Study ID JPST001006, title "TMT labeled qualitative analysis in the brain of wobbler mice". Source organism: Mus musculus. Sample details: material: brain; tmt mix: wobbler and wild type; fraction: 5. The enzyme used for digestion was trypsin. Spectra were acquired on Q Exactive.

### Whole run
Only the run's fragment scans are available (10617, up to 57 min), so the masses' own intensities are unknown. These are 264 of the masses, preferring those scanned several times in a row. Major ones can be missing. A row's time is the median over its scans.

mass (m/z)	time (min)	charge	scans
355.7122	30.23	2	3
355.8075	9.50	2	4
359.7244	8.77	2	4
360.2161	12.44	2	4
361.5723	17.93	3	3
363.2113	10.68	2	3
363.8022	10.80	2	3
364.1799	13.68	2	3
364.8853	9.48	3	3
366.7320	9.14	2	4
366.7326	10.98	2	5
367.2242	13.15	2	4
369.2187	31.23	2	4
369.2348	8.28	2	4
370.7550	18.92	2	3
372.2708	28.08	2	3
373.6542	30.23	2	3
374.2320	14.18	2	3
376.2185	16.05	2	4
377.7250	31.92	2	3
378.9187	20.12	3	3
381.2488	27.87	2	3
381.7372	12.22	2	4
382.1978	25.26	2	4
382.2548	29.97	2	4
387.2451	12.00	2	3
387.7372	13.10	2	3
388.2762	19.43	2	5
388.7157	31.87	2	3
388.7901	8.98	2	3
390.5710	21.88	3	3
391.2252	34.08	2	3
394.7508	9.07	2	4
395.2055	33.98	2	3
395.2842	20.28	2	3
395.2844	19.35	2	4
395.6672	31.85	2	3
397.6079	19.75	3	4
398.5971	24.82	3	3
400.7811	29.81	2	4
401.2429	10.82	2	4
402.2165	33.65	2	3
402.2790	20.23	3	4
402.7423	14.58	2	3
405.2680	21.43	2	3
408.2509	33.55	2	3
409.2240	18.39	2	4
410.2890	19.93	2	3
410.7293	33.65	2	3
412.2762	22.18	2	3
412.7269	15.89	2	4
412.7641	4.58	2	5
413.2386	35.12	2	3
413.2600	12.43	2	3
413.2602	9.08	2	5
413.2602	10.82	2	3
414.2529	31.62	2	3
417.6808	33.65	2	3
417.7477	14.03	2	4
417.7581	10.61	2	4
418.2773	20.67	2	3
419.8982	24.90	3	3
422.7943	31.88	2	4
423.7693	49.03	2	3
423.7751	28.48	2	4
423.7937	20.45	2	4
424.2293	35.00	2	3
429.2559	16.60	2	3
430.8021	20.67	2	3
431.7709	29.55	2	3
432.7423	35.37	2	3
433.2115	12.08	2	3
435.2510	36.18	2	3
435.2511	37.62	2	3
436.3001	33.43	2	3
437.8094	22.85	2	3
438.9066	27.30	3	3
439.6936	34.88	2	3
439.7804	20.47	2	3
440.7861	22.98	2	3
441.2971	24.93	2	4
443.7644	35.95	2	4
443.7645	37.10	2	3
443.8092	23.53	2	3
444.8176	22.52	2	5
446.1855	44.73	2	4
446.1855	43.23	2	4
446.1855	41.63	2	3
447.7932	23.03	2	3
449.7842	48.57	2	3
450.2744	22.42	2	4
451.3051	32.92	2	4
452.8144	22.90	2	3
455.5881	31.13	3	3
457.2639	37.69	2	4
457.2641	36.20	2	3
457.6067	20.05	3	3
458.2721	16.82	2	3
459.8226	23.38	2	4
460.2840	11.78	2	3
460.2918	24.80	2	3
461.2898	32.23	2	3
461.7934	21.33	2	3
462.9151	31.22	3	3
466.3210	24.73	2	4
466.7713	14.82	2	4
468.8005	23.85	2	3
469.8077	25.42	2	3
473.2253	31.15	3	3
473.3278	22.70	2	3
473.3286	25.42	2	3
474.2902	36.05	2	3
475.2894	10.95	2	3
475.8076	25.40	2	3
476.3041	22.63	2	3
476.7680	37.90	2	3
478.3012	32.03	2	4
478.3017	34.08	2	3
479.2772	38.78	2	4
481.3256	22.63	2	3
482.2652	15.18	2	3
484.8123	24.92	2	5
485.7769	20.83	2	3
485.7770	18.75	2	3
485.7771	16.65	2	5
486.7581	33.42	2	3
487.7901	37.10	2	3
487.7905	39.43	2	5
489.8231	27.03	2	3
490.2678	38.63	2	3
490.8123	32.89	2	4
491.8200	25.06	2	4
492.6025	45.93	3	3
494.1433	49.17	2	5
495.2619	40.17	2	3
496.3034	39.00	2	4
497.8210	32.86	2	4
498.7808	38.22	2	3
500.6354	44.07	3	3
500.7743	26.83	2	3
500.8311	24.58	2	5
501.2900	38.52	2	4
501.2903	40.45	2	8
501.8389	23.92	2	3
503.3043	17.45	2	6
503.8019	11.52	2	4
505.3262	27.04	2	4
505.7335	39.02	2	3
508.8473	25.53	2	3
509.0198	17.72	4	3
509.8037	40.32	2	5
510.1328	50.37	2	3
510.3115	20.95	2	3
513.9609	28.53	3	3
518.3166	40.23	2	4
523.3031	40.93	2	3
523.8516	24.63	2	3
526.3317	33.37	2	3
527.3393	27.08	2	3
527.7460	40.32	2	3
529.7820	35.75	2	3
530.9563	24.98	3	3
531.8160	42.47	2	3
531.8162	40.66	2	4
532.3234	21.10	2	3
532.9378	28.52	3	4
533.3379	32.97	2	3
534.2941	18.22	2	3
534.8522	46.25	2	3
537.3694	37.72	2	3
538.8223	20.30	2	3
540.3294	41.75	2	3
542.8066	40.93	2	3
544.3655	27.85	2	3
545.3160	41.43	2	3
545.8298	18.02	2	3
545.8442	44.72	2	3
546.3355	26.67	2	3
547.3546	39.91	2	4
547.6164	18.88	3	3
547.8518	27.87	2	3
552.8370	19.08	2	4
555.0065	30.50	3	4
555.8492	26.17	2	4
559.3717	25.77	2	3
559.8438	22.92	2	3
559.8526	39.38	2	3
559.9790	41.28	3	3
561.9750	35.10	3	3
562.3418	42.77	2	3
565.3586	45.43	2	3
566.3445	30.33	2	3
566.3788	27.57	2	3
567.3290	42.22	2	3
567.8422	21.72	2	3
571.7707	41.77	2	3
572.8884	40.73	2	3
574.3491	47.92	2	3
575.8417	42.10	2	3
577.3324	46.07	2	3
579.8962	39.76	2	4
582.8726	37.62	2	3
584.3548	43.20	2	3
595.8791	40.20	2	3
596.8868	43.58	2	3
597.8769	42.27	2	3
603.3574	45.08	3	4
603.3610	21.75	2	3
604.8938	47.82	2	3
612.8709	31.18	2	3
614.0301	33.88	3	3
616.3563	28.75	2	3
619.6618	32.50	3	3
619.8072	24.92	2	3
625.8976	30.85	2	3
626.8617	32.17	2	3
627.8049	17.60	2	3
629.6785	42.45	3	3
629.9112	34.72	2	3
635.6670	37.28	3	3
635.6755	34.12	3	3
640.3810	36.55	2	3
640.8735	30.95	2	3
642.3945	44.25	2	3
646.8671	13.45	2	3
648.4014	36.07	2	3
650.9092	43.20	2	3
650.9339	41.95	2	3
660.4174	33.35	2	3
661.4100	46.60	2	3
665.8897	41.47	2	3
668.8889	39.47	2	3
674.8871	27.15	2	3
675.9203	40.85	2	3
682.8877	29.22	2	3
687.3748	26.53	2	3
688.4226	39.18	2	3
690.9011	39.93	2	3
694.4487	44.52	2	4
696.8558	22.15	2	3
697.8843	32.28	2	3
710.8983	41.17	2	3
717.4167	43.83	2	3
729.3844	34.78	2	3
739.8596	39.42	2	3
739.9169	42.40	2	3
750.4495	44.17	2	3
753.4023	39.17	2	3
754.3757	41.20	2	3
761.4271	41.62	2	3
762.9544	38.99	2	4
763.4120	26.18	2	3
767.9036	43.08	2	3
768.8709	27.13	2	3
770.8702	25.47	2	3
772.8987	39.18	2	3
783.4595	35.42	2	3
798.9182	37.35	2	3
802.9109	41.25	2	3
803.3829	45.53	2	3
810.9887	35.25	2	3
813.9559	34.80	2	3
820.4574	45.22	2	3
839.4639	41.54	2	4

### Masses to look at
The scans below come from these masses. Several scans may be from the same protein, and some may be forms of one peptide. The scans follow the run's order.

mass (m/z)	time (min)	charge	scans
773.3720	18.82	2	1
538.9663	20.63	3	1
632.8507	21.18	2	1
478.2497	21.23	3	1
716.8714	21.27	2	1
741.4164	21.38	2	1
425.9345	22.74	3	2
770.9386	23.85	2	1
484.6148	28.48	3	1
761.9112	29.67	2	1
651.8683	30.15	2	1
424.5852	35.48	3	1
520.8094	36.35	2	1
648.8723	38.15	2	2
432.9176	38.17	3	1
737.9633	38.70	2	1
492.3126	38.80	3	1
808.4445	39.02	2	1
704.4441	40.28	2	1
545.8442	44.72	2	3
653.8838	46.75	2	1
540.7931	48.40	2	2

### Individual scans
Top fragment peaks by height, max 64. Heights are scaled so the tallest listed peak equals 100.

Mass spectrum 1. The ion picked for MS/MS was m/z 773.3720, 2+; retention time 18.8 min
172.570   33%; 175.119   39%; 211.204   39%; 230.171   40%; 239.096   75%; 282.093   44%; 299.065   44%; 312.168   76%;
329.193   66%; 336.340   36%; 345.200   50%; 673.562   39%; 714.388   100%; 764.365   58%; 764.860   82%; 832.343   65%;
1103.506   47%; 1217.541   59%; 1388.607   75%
Possible peptides:
1) [+229.1629]-DNEEDTGLNPGR [90%]
From: Receptor-type tyrosine-protein phosphatase zeta (Ptprz1, B9EKR1)
What each peak is:
175.119  y1
329.193  y3
714.388  y7
345.200  b1
832.343  b5
1103.506  b8
1217.541  b9
312.168  y3-NH3
764.365  prec-H2O++
764.860  prec-NH3++
230.171  tag ion

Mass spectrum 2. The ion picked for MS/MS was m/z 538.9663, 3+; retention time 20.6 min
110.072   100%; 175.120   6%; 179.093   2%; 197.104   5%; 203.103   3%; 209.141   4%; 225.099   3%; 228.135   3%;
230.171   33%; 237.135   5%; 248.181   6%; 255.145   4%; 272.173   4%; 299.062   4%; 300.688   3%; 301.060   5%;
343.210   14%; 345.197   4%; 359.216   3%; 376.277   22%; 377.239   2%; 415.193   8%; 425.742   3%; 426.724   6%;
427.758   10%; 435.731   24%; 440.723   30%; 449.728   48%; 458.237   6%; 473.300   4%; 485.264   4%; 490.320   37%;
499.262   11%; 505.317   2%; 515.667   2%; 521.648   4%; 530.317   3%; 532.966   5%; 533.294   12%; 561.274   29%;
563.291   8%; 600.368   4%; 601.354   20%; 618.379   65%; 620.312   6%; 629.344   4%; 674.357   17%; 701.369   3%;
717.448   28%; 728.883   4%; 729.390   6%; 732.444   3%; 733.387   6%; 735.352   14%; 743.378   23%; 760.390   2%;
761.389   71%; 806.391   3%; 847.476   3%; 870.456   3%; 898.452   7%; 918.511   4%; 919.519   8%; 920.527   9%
Possible peptides:
1) [+229.1629]-ESDLSHVQNK[+229.1629] [99%]
From: Heterogeneous nuclear ribonucleoprotein Q (Hnrnpr, Q8VHM5)
What each peak is:
376.277  y1
490.320  y2
618.379  y3
717.448  y4
427.758  y5++
359.216  b1
561.274  b3
674.357  b4
761.389  b5
898.452  b6
449.728  b6++
499.262  b7++
563.291  b8++
620.312  b9++
600.368  y3-H2O
601.354  y3-NH3
743.378  b5-H2O
440.723  b6-H2O++
870.456  a6
532.966  prec-H2O+++
533.294  prec-NH3+++
197.104  internal SH-CO
209.141  internal HV-CO
225.099  internal SH
228.135  internal VQ
237.135  internal HV
110.072  H immonium
230.171  tag ion

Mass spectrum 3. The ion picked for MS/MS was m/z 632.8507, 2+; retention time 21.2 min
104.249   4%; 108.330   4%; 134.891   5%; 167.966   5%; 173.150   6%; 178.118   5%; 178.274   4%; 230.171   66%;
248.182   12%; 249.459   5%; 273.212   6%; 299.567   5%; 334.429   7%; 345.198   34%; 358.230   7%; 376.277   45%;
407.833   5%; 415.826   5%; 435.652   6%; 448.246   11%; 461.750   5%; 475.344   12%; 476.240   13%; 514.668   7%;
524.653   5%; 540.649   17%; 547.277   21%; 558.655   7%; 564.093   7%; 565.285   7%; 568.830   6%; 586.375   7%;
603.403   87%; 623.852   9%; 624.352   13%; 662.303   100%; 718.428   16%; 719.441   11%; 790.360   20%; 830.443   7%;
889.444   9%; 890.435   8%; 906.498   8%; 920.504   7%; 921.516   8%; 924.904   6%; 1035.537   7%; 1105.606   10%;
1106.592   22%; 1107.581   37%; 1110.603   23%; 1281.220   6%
Possible peptides:
1) [+229.1629]-DMAN[+0.9840]QVK[+229.1629] [99%]
From: Parkinson disease protein 7 homolog (Park7, Q99LX0)
What each peak is:
376.277  y1
475.344  y2
603.403  y3
718.428  y4
920.504  y6
345.198  b1
476.240  b2
547.277  b3
662.303  b4
790.360  b5
586.375  y3-NH3
448.246  a2
623.852  prec-H2O++
230.171  tag ion
624.352  prec-H2O++ 13C

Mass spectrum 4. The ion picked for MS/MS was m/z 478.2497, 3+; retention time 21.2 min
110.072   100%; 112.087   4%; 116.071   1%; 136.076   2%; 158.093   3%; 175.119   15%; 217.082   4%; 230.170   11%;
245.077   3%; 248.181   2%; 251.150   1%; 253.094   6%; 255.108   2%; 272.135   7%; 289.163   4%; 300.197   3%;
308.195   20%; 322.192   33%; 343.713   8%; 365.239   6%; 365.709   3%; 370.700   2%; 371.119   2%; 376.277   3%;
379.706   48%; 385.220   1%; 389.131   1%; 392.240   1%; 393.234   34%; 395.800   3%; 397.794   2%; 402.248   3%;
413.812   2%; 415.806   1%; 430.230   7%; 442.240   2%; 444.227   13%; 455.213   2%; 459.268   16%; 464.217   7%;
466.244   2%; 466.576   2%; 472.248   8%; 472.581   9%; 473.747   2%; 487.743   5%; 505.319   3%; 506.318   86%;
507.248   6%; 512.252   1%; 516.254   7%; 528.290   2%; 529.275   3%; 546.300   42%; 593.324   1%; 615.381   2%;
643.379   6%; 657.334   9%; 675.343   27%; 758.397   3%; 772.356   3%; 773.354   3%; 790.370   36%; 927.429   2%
Possible peptides:
1) [+229.1629]-YLHDESGLNR [99%]
From: Septin-2 (Septin2, P42208)
What each peak is:
175.119  y1
289.163  y2
402.248  y3
459.268  y4
546.300  y5
675.343  y6
790.370  y7
927.429  y8
464.217  y8++
393.234  b1
506.318  b2
643.379  b3
322.192  b3++
758.397  b4
379.706  b4++
444.227  b5++
487.743  b6++
516.254  b7++
158.093  y1-NH3
272.135  y2-NH3
385.220  y3-NH3
442.240  y4-NH3
528.290  y5-H2O
529.275  y5-NH3
657.334  y6-H2O
772.356  y7-H2O
455.213  y8-H2O++
512.252  y9-NH3++
370.700  b4-H2O++
507.248  b7-H2O++
365.239  a1
615.381  a3
472.248  prec-H2O+++
472.581  prec-NH3+++
217.082  internal ES
245.077  internal DE
251.150  internal LH
253.094  internal HD
389.131  internal DESG
110.072  H immonium
112.087  R-NH3 immonium
136.076  Y immonium
230.170  tag ion

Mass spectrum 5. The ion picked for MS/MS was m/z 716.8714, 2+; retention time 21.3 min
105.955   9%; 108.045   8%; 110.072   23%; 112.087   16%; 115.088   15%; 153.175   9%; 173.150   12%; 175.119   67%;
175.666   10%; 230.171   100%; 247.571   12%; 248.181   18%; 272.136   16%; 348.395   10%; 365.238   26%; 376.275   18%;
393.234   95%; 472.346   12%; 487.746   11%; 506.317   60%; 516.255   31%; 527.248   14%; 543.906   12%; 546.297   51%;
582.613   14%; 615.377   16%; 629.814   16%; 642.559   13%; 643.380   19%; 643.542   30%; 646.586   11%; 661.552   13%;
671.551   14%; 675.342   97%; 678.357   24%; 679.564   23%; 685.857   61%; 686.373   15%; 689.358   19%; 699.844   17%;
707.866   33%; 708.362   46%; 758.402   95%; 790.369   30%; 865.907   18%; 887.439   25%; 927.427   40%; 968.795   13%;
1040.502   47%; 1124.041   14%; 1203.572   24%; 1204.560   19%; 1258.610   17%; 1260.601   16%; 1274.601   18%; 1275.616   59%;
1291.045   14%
The same neutral mass as scan 4, at another charge and at about the same time. Recurring here: that scan's b4, b6++, b7++, y1, y5, y6, y7 and y8.
Possible peptides:
1) [+229.1629]-YLHDESGLNR [99%]
From: Septin-2 (Septin2, P42208)
What each peak is:
175.119  y1
546.297  y5
675.342  y6
790.369  y7
927.427  y8
1040.502  y9
393.234  b1
506.317  b2
643.380  b3
758.402  b4
887.439  b5
487.746  b6++
516.255  b7++
1258.610  b9
629.814  b9++
272.136  y2-NH3
365.238  a1
615.377  a3
707.866  prec-H2O++
708.362  prec-NH3++
110.072  H immonium
112.087  R-NH3 immonium
230.171  tag ion

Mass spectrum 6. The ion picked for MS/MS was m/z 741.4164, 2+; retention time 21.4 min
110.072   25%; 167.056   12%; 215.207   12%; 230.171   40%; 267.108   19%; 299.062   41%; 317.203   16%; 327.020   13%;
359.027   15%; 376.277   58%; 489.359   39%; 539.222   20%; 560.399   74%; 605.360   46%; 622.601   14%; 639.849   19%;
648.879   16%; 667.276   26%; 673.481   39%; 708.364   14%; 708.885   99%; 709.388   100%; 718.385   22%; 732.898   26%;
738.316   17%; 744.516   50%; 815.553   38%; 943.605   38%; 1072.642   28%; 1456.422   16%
Possible peptides:
1) NASHEQAAIALK[+229.1629] [99%]
From: Disks large homolog 4 (Dlg4, Q62108)
What each peak is:
376.277  y1
489.359  y2
560.399  y3
673.481  y4
744.516  y5
815.553  y6
943.605  y7
1072.642  y8
605.360  y9++
648.879  y10++
539.222  b5
667.276  b6
738.316  b7
732.898  prec-NH3++
267.108  internal HE
110.072  H immonium
230.171  tag ion

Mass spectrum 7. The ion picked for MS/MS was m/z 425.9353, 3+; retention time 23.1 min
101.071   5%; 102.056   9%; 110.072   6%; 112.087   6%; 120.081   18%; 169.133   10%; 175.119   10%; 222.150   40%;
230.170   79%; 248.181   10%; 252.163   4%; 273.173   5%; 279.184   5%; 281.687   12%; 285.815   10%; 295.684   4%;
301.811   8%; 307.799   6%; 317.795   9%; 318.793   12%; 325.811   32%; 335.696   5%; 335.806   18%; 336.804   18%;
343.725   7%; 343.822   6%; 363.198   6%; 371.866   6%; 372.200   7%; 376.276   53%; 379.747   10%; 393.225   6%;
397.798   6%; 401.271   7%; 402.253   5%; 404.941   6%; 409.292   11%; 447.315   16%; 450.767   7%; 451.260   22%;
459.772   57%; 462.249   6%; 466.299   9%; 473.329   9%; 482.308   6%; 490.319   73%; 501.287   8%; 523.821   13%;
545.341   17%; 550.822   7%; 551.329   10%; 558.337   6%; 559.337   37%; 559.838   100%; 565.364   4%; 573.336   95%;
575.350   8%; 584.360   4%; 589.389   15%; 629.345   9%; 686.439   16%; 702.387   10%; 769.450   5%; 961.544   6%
Possible peptides:
1) [+229.1629]-GRFPVNK[+229.1629] [95%]
From: Receptor-type tyrosine-protein phosphatase zeta (Ptprz1, B9EKR1)
What each peak is:
376.276  y1
490.319  y2
589.389  y3
686.439  y4
343.725  y4++
222.150  b2++
295.684  b3++
450.767  b6++
573.336  b3-NH3
335.696  b4-NH3++
769.450  b5-NH3
112.087  R-NH3 immonium
120.081  F immonium
230.170  tag ion

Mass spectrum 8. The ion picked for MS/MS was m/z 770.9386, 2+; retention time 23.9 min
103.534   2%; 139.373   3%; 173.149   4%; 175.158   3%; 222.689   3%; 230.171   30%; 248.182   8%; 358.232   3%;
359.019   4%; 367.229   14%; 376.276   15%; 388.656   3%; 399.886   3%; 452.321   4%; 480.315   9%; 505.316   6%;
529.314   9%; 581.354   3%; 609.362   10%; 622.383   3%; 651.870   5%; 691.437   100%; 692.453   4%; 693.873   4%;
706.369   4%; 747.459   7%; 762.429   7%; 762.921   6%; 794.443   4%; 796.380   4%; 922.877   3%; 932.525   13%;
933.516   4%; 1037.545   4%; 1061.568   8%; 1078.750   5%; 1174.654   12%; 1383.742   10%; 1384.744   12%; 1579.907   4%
Possible peptides:
1) [+229.1629]-HLEGQLEEK[+229.1629] [99%]
From: Liprin-alpha-2 (Ppfia2, Q8BSS9)
What each peak is:
376.276  y1
505.316  y2
932.525  y6
1061.568  y7
1174.654  y8
367.229  b1
480.315  b2
609.362  b3
794.443  b5
452.321  a2
581.354  a3
762.429  prec-NH3++
230.171  tag ion

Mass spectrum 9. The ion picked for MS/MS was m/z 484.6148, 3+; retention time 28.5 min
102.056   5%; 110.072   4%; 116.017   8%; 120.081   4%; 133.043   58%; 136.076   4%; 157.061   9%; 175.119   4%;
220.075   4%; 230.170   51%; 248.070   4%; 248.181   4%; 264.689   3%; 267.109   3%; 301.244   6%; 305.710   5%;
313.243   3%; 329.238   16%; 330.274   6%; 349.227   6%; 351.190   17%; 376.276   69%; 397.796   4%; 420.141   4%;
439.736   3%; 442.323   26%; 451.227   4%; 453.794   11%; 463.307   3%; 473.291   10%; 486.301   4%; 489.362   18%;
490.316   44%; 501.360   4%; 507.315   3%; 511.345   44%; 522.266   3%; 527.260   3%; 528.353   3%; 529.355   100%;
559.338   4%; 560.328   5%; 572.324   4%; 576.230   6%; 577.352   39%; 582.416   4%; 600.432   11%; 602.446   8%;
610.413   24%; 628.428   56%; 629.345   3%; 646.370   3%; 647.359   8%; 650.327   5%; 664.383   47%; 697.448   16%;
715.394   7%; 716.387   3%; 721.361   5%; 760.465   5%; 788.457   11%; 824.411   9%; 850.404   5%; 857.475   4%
Possible peptides:
1) [+229.1629]-VLSVC[+57.0215]SSNK[+229.1629] [99%]
From: Catenin beta-1 (Ctnnb1, Q02248)
What each peak is:
376.276  y1
490.316  y2
577.352  y3
664.383  y4
824.411  y5
329.238  b1
442.323  b2
529.355  b3
628.428  b4
788.457  b5
473.291  y2-NH3
559.338  y3-H2O
560.328  y3-NH3
646.370  y4-H2O
647.359  y4-NH3
511.345  b3-H2O
610.413  b4-H2O
857.475  b6-H2O
301.244  a1
501.360  a3
600.432  a4
760.465  a5
220.075  internal C[+57.0215]S-CO
248.070  internal C[+57.0215]S
133.043  C(cam) immonium
230.170  tag ion

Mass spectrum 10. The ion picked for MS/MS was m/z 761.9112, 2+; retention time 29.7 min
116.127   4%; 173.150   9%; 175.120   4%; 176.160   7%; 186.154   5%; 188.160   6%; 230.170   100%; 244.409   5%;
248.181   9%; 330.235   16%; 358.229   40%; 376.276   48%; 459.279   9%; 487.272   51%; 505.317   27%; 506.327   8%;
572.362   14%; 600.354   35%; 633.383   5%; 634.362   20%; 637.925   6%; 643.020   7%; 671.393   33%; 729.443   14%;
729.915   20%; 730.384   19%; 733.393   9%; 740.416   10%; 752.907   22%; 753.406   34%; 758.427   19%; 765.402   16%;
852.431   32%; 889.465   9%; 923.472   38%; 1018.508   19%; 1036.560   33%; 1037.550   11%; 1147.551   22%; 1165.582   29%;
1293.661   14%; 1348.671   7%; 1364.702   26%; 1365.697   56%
Possible peptides:
1) [+229.1629]-QELASMEEK[+229.1629] [99%]
From: Transmembrane and coiled-coil domains protein 1 (Tmcc1, Q69ZZ6) (or a close relative)
What each peak is:
376.276  y1
505.317  y2
634.362  y3
765.402  y4
852.431  y5
923.472  y6
1036.560  y7
358.229  b1
487.272  b2
600.354  b3
671.393  b4
758.427  b5
889.465  b6
1018.508  b7
1147.551  b8
740.416  b5-H2O
330.235  a1
459.279  a2
572.362  a3
752.907  prec-H2O++
753.406  prec-NH3++
230.170  tag ion

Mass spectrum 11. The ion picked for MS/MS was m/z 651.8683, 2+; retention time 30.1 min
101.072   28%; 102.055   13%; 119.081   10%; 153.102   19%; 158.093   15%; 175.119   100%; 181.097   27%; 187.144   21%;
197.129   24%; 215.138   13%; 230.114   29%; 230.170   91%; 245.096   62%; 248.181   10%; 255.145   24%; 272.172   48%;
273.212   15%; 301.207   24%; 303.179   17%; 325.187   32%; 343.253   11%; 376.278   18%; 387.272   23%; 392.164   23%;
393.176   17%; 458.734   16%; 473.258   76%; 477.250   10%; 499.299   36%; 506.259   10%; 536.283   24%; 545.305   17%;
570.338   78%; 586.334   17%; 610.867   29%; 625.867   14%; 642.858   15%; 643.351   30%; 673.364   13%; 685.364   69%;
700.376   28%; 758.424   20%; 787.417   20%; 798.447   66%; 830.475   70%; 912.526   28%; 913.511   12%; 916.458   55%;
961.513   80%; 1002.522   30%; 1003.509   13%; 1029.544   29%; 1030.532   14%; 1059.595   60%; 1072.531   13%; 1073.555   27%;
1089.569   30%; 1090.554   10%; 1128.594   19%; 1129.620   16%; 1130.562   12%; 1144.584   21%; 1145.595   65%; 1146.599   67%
Possible peptides:
1) [+229.1629]-AGDLSNELVR [90%]
From: Tensin-3 (Tns3, Q5SSZ5)
What each peak is:
175.119  y1
387.272  y3
830.475  y7
1002.522  y9
301.207  b1
473.258  b3
586.334  b4
787.417  b6
916.458  b7
1029.544  b8
158.093  y1-NH3
273.212  a1
642.858  prec-H2O++
643.351  prec-NH3++
102.055  E immonium
230.170  tag ion

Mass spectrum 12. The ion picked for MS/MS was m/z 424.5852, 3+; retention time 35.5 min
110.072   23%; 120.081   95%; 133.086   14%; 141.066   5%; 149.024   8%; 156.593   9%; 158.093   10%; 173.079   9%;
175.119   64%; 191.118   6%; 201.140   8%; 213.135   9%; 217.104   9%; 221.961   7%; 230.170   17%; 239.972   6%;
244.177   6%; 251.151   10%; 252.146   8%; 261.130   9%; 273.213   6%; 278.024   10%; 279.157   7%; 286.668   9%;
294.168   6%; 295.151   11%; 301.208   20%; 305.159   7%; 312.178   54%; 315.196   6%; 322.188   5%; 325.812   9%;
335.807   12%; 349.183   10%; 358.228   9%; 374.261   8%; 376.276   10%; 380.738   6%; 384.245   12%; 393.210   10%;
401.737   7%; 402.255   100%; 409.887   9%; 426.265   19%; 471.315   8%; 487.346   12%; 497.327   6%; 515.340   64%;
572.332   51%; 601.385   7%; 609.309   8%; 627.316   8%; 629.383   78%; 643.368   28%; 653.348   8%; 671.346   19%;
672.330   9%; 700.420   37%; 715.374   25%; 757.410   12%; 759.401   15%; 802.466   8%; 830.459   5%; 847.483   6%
Possible peptides:
1) [+229.1629]-ATLNAFLHR [99%]
From: ATPase family AAA domain-containing protein 3A (Atad3a, Q925I1)
What each peak is:
175.119  y1
312.178  y2
156.593  y2++
213.135  y3++
572.332  y4
286.668  y4++
643.368  y5
322.188  y5++
757.410  y6
301.208  b1
402.255  b2
515.340  b3
629.383  b4
700.420  b5
847.483  b6
158.093  y1-NH3
294.168  y2-H2O
295.151  y2-NH3
384.245  b2-H2O
497.327  b3-H2O
830.459  b6-NH3
273.213  a1
374.261  a2
487.346  a3
601.385  a4
251.151  internal LH
110.072  H immonium
120.081  F immonium
230.170  tag ion

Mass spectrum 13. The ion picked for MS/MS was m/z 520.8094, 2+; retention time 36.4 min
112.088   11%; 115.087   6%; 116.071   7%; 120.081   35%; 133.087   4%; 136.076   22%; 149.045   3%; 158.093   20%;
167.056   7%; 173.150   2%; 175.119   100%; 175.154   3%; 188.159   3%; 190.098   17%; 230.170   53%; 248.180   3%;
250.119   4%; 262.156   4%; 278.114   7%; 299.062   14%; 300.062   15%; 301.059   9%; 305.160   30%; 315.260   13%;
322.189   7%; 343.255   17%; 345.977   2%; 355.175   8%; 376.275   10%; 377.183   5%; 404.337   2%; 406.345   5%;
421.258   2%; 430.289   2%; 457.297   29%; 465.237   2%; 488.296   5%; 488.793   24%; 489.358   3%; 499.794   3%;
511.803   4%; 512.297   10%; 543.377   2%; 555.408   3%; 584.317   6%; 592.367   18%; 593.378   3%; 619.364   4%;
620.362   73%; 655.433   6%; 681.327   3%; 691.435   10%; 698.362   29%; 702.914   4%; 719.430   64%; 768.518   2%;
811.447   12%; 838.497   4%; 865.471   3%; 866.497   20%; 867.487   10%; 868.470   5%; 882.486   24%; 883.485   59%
Possible peptides: no reliable match

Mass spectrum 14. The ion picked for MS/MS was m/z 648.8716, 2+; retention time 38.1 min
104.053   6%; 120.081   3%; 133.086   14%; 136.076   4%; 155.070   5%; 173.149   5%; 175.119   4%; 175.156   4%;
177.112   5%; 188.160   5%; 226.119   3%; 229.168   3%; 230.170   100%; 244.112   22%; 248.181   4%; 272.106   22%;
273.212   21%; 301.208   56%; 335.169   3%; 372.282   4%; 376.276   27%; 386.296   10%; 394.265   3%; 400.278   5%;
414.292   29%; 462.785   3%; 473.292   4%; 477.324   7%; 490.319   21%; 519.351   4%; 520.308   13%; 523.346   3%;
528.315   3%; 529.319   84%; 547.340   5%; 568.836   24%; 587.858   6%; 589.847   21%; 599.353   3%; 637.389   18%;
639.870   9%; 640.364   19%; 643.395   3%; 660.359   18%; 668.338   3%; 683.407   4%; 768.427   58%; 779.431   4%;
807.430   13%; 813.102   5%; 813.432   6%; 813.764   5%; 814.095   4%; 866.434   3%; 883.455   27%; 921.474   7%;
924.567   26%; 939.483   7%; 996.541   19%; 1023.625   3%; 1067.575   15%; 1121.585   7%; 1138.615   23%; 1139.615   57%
Possible peptides:
1) [+229.1629]-AIDMFNK[+229.1629] [99%]
From: Mitochondrial import receptor subunit TOM70 (Tomm70, Q9CZW5)
What each peak is:
376.276  y1
490.319  y2
637.389  y3
768.427  y4
883.455  y5
996.541  y6
301.208  b1
414.292  b2
529.319  b3
660.359  b4
807.430  b5
921.474  b6
473.292  y2-NH3
866.434  y5-NH3
273.212  a1
386.296  a2
779.431  a5
639.870  prec-H2O++
640.364  prec-NH3++
104.053  M immonium
120.081  F immonium
230.170  tag ion

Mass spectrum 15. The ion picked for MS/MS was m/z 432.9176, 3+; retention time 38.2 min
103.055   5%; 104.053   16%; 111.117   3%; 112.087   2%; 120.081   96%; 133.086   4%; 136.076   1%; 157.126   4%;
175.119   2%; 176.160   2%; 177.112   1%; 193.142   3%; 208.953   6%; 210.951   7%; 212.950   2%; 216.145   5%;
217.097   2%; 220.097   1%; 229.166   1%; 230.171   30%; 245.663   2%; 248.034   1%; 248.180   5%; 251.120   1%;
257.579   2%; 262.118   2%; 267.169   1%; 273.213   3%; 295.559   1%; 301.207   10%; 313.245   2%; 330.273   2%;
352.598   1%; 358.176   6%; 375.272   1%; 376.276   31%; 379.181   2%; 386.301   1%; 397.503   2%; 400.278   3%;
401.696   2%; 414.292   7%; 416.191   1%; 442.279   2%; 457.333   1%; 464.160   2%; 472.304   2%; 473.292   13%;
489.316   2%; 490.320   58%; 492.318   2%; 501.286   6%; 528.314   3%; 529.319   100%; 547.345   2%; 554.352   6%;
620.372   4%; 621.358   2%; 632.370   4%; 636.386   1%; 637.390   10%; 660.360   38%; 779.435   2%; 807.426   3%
The same neutral mass as scan 14, in a different charge state and at about the same time. The peaks in common include scan 14's b1, b2, b3, b4, b5, y1, y2 and y3.
Possible peptides:
1) [+229.1629]-AIDMFNK[+229.1629] [95%]
From: Mitochondrial import receptor subunit TOM70 (Tomm70, Q9CZW5)
What each peak is:
376.276  y1
490.320  y2
245.663  y2++
637.390  y3
301.207  b1
414.292  b2
529.319  b3
660.360  b4
807.426  b5
473.292  y2-NH3
273.213  a1
386.301  a2
779.435  a5
262.118  internal FN
104.053  M immonium
120.081  F immonium
230.171  tag ion

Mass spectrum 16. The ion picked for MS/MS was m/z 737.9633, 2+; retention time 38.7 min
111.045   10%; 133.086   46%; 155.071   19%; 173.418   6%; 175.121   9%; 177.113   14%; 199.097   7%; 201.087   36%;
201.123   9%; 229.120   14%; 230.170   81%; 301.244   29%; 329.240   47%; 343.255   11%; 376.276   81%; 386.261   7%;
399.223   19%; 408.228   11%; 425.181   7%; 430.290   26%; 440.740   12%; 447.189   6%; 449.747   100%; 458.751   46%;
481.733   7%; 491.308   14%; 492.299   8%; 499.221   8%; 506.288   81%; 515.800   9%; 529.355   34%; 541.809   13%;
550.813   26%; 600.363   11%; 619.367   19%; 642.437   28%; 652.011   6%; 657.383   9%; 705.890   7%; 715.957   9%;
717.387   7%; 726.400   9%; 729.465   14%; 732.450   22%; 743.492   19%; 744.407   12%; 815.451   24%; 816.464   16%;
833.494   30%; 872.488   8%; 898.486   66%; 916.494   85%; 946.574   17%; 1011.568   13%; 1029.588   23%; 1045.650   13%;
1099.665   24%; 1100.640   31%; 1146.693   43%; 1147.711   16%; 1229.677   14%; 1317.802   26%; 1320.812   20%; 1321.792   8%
Possible peptides:
1) [+229.1629]-VTVLTLQDK[+229.1629] [99%]
From: SUMO-activating enzyme subunit 2 (Uba2, Q9Z1F9)
What each peak is:
376.276  y1
491.308  y2
619.367  y3
732.450  y4
833.494  y5
946.574  y6
1045.650  y7
1146.693  y8
329.240  b1
430.290  b2
529.355  b3
642.437  b4
743.492  b5
1099.665  b8
816.464  y5-NH3
301.244  a1
729.465  prec-NH3++
230.170  tag ion

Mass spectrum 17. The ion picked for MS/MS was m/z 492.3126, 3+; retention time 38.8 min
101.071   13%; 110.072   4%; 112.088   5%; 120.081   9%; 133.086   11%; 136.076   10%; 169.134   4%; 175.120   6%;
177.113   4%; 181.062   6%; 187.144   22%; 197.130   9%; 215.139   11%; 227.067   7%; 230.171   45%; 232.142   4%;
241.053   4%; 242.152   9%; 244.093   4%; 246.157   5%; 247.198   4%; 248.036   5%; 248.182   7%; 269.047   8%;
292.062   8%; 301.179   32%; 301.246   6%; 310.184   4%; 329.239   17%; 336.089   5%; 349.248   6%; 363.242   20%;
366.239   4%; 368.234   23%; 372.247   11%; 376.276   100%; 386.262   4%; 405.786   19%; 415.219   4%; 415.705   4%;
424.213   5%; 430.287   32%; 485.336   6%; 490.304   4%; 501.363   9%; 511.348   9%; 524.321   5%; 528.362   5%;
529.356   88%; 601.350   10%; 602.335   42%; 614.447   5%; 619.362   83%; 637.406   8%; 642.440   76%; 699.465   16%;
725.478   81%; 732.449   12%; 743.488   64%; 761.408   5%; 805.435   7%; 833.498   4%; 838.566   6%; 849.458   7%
Same neutral mass as scan 16, at another charge and at about the same time. Shared peaks include scan 16's b2, b3, b4, b5, y1, y3, y4 and y5.
Possible peptides:
1) [+229.1629]-VTVLTLQDK[+229.1629] [99%]
From: SUMO-activating enzyme subunit 2 (Uba2, Q9Z1F9)
What each peak is:
376.276  y1
246.157  y2++
619.362  y3
310.184  y3++
732.449  y4
833.498  y5
329.239  b1
430.287  b2
529.356  b3
642.440  b4
743.488  b5
601.350  y3-H2O
602.335  y3-NH3
301.179  y3-H2O++
511.348  b3-H2O
725.478  b5-H2O
838.566  b6-H2O
301.246  a1
501.363  a3
614.447  a4
187.144  internal LT-CO
197.130  internal LT-H2O
215.139  internal LT
242.152  internal LQ
244.093  internal QD
101.071  Q immonium
230.171  tag ion

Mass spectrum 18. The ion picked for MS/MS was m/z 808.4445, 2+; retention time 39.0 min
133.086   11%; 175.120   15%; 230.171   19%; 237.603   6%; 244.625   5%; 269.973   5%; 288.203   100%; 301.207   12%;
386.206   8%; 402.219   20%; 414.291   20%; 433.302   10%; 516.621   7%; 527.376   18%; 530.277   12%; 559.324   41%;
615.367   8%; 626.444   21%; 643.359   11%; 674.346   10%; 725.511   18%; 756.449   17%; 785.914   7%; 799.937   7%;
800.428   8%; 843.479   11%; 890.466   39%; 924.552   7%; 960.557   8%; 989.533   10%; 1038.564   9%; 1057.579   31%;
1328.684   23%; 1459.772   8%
Possible peptides:
1) [+229.1629]-GDQILSVN[+0.9840]GVDLR [99%]
From: Disks large homolog 4 (Dlg4, Q62108)
What each peak is:
175.120  y1
288.203  y2
559.324  y5
674.346  y6
402.219  b2
530.277  b3
643.359  b4
756.449  b5
843.479  b6
1057.579  b8
1328.684  b11
386.206  y3-NH3
615.367  a4
799.937  prec-NH3++
230.171  tag ion

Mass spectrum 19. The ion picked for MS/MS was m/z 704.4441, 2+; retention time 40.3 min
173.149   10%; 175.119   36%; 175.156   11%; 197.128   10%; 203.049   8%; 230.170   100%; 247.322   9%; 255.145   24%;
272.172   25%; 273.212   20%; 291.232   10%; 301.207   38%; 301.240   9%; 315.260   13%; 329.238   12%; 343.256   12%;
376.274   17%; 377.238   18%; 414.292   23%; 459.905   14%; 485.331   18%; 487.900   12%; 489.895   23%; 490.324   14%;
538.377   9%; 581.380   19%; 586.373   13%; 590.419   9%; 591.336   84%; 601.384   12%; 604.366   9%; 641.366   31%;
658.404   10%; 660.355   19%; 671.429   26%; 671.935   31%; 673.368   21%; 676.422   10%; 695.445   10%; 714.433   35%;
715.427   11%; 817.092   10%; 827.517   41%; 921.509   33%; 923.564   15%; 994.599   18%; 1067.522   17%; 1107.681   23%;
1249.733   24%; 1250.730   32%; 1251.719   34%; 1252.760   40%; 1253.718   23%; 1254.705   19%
Possible peptides:
1) [+229.1629]-ALATQLPVIPR [99%]
From: Oxaloacetate tautomerase Fahd2a, mitochondrial (Fahd2a, Q3TC72)
What each peak is:
175.119  y1
272.172  y2
581.380  y5
923.564  y8
994.599  y9
1107.681  y10
301.207  b1
414.292  b2
485.331  b3
586.373  b4
714.433  b5
827.517  b6
255.145  y2-NH3
273.212  a1
695.445  prec-H2O++
230.170  tag ion

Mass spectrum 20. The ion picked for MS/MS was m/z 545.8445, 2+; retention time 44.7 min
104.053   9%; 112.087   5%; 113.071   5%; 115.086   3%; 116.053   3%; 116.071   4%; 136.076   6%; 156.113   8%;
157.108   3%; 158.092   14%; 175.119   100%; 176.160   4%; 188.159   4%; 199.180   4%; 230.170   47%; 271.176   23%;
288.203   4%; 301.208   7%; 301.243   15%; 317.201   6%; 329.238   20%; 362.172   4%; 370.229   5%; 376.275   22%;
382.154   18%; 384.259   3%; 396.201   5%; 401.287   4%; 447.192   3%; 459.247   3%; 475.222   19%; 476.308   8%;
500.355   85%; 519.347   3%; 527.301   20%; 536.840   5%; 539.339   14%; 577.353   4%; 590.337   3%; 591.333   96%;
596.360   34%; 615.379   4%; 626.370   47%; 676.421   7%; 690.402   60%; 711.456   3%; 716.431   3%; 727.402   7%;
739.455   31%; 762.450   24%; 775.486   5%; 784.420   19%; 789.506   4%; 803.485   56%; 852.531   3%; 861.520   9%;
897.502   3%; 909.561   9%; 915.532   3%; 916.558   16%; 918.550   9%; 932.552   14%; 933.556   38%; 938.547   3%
Possible peptides:
1) [+229.1629]-VFDVIIR [99%]
From: Histidine--tRNA ligase, cytoplasmic (Hars1, Q61035)
What each peak is:
175.119  y1
288.203  y2
401.287  y3
500.355  y4
615.379  y5
762.450  y6
329.238  b1
476.308  b2
591.333  b3
690.402  b4
803.485  b5
157.108  y1-H2O
158.092  y1-NH3
271.176  y2-NH3
384.259  y3-NH3
301.243  a1
775.486  a5
536.840  prec-H2O++
362.172  internal FDV
112.087  R-NH3 immonium
230.170  tag ion

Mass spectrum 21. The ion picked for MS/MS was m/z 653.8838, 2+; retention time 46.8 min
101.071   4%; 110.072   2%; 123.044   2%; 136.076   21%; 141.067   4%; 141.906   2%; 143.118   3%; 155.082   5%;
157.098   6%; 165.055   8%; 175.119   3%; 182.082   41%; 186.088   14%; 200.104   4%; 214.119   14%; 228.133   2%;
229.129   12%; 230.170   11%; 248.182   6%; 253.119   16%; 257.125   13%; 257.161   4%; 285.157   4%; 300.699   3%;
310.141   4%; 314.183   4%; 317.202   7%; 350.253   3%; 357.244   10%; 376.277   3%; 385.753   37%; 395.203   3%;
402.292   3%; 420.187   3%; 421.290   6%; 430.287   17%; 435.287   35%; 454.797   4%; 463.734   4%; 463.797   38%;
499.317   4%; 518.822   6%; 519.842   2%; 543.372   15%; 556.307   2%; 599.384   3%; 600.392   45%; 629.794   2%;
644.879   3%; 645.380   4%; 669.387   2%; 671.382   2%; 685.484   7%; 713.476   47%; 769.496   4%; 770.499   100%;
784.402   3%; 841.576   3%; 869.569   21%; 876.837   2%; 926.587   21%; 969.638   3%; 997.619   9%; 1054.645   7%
Possible peptides:
1) [+229.1629]-SIIGIGVGAGAY [99%]
From: Protein NDRG3 (Ndrg3, Q9QYF9)
What each peak is:
182.082  y1
253.119  y2
310.141  y3
317.202  b1
430.287  b2
543.372  b3
600.392  b4
713.476  b5
770.499  b6
869.569  b7
926.587  b8
997.619  b9
1054.645  b10
402.292  a2
685.484  a5
841.576  a7
644.879  prec-H2O++
157.098  internal GV
186.088  internal GAG
200.104  internal AGA
214.119  internal GVG
228.133  internal GIG
257.125  internal GAGA
285.157  internal GVGA
136.076  Y immonium
230.170  tag ion
645.380  prec-H2O++ 13C

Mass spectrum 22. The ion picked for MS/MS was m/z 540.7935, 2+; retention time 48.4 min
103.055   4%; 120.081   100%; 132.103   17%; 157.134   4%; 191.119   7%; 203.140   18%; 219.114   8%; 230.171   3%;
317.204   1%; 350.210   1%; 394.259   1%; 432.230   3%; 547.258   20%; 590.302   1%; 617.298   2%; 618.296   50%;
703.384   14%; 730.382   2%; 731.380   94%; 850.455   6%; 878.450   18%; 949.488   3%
Possible peptides:
1) [+229.1629]-SDDALFAL [99%]
From: TOM1-like protein 2 (Tom1l2, Q5SRX1)
What each peak is:
132.103  y1
203.140  y2
350.210  y3
317.204  b1
432.230  b2
547.258  b3
618.296  b4
731.380  b5
878.450  b6
949.488  b7
590.302  a4
703.384  a5
850.455  a6
191.119  internal FA-CO
219.114  internal FA
120.081  F immonium
230.171  tag ion

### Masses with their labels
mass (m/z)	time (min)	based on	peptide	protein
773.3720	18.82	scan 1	[+229.1629]-DNEEDTGLNPGR	Ptprz1
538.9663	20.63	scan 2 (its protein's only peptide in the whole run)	[+229.1629]-ESDLSHVQNK[+229.1629]	Hnrnpr (rests on one peptide)
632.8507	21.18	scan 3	[+229.1629]-DMAN[+0.9840]QVK[+229.1629]	Park7
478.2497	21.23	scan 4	[+229.1629]-YLHDESGLNR	Septin2
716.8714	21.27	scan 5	[+229.1629]-YLHDESGLNR	Septin2
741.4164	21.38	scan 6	NASHEQAAIALK[+229.1629]	Dlg4
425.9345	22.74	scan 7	[+229.1629]-GRFPVNK[+229.1629]	Ptprz1
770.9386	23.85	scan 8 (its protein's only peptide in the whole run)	[+229.1629]-HLEGQLEEK[+229.1629]	Ppfia2 (rests on one peptide)
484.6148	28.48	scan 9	[+229.1629]-VLSVC[+57.0215]SSNK[+229.1629]	Ctnnb1
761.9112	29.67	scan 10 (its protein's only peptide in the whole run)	[+229.1629]-QELASMEEK[+229.1629]	Tmcc1 (or a close relative) (rests on one peptide)
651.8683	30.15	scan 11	[+229.1629]-AGDLSNELVR	Tns3
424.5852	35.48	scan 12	[+229.1629]-ATLNAFLHR	Atad3a
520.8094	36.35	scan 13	no label	-
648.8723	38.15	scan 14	[+229.1629]-AIDMFNK[+229.1629]	Tomm70
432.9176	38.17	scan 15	[+229.1629]-AIDMFNK[+229.1629]	Tomm70
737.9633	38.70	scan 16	[+229.1629]-VTVLTLQDK[+229.1629]	Uba2
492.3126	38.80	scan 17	[+229.1629]-VTVLTLQDK[+229.1629]	Uba2
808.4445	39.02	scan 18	[+229.1629]-GDQILSVN[+0.9840]GVDLR	Dlg4
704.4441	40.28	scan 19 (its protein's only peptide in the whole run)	[+229.1629]-ALATQLPVIPR	Fahd2a (rests on one peptide)
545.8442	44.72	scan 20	[+229.1629]-VFDVIIR	Hars1
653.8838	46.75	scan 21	[+229.1629]-SIIGIGVGAGAY	Ndrg3
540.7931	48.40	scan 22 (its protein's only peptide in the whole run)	[+229.1629]-SDDALFAL	Tom1l2 (rests on one peptide)

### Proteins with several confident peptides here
- Scans 1 and 7: 2 peptides of Receptor-type tyrosine-protein phosphatase zeta (Ptprz1, B9EKR1). These scans cover residues 436-447 and 1441-1447 of its 2312 residues.
- Scans 6 and 18: 2 peptides of Disks large homolog 4 (Dlg4, Q62108). These scans cover residues 356-380 of its 724 residues.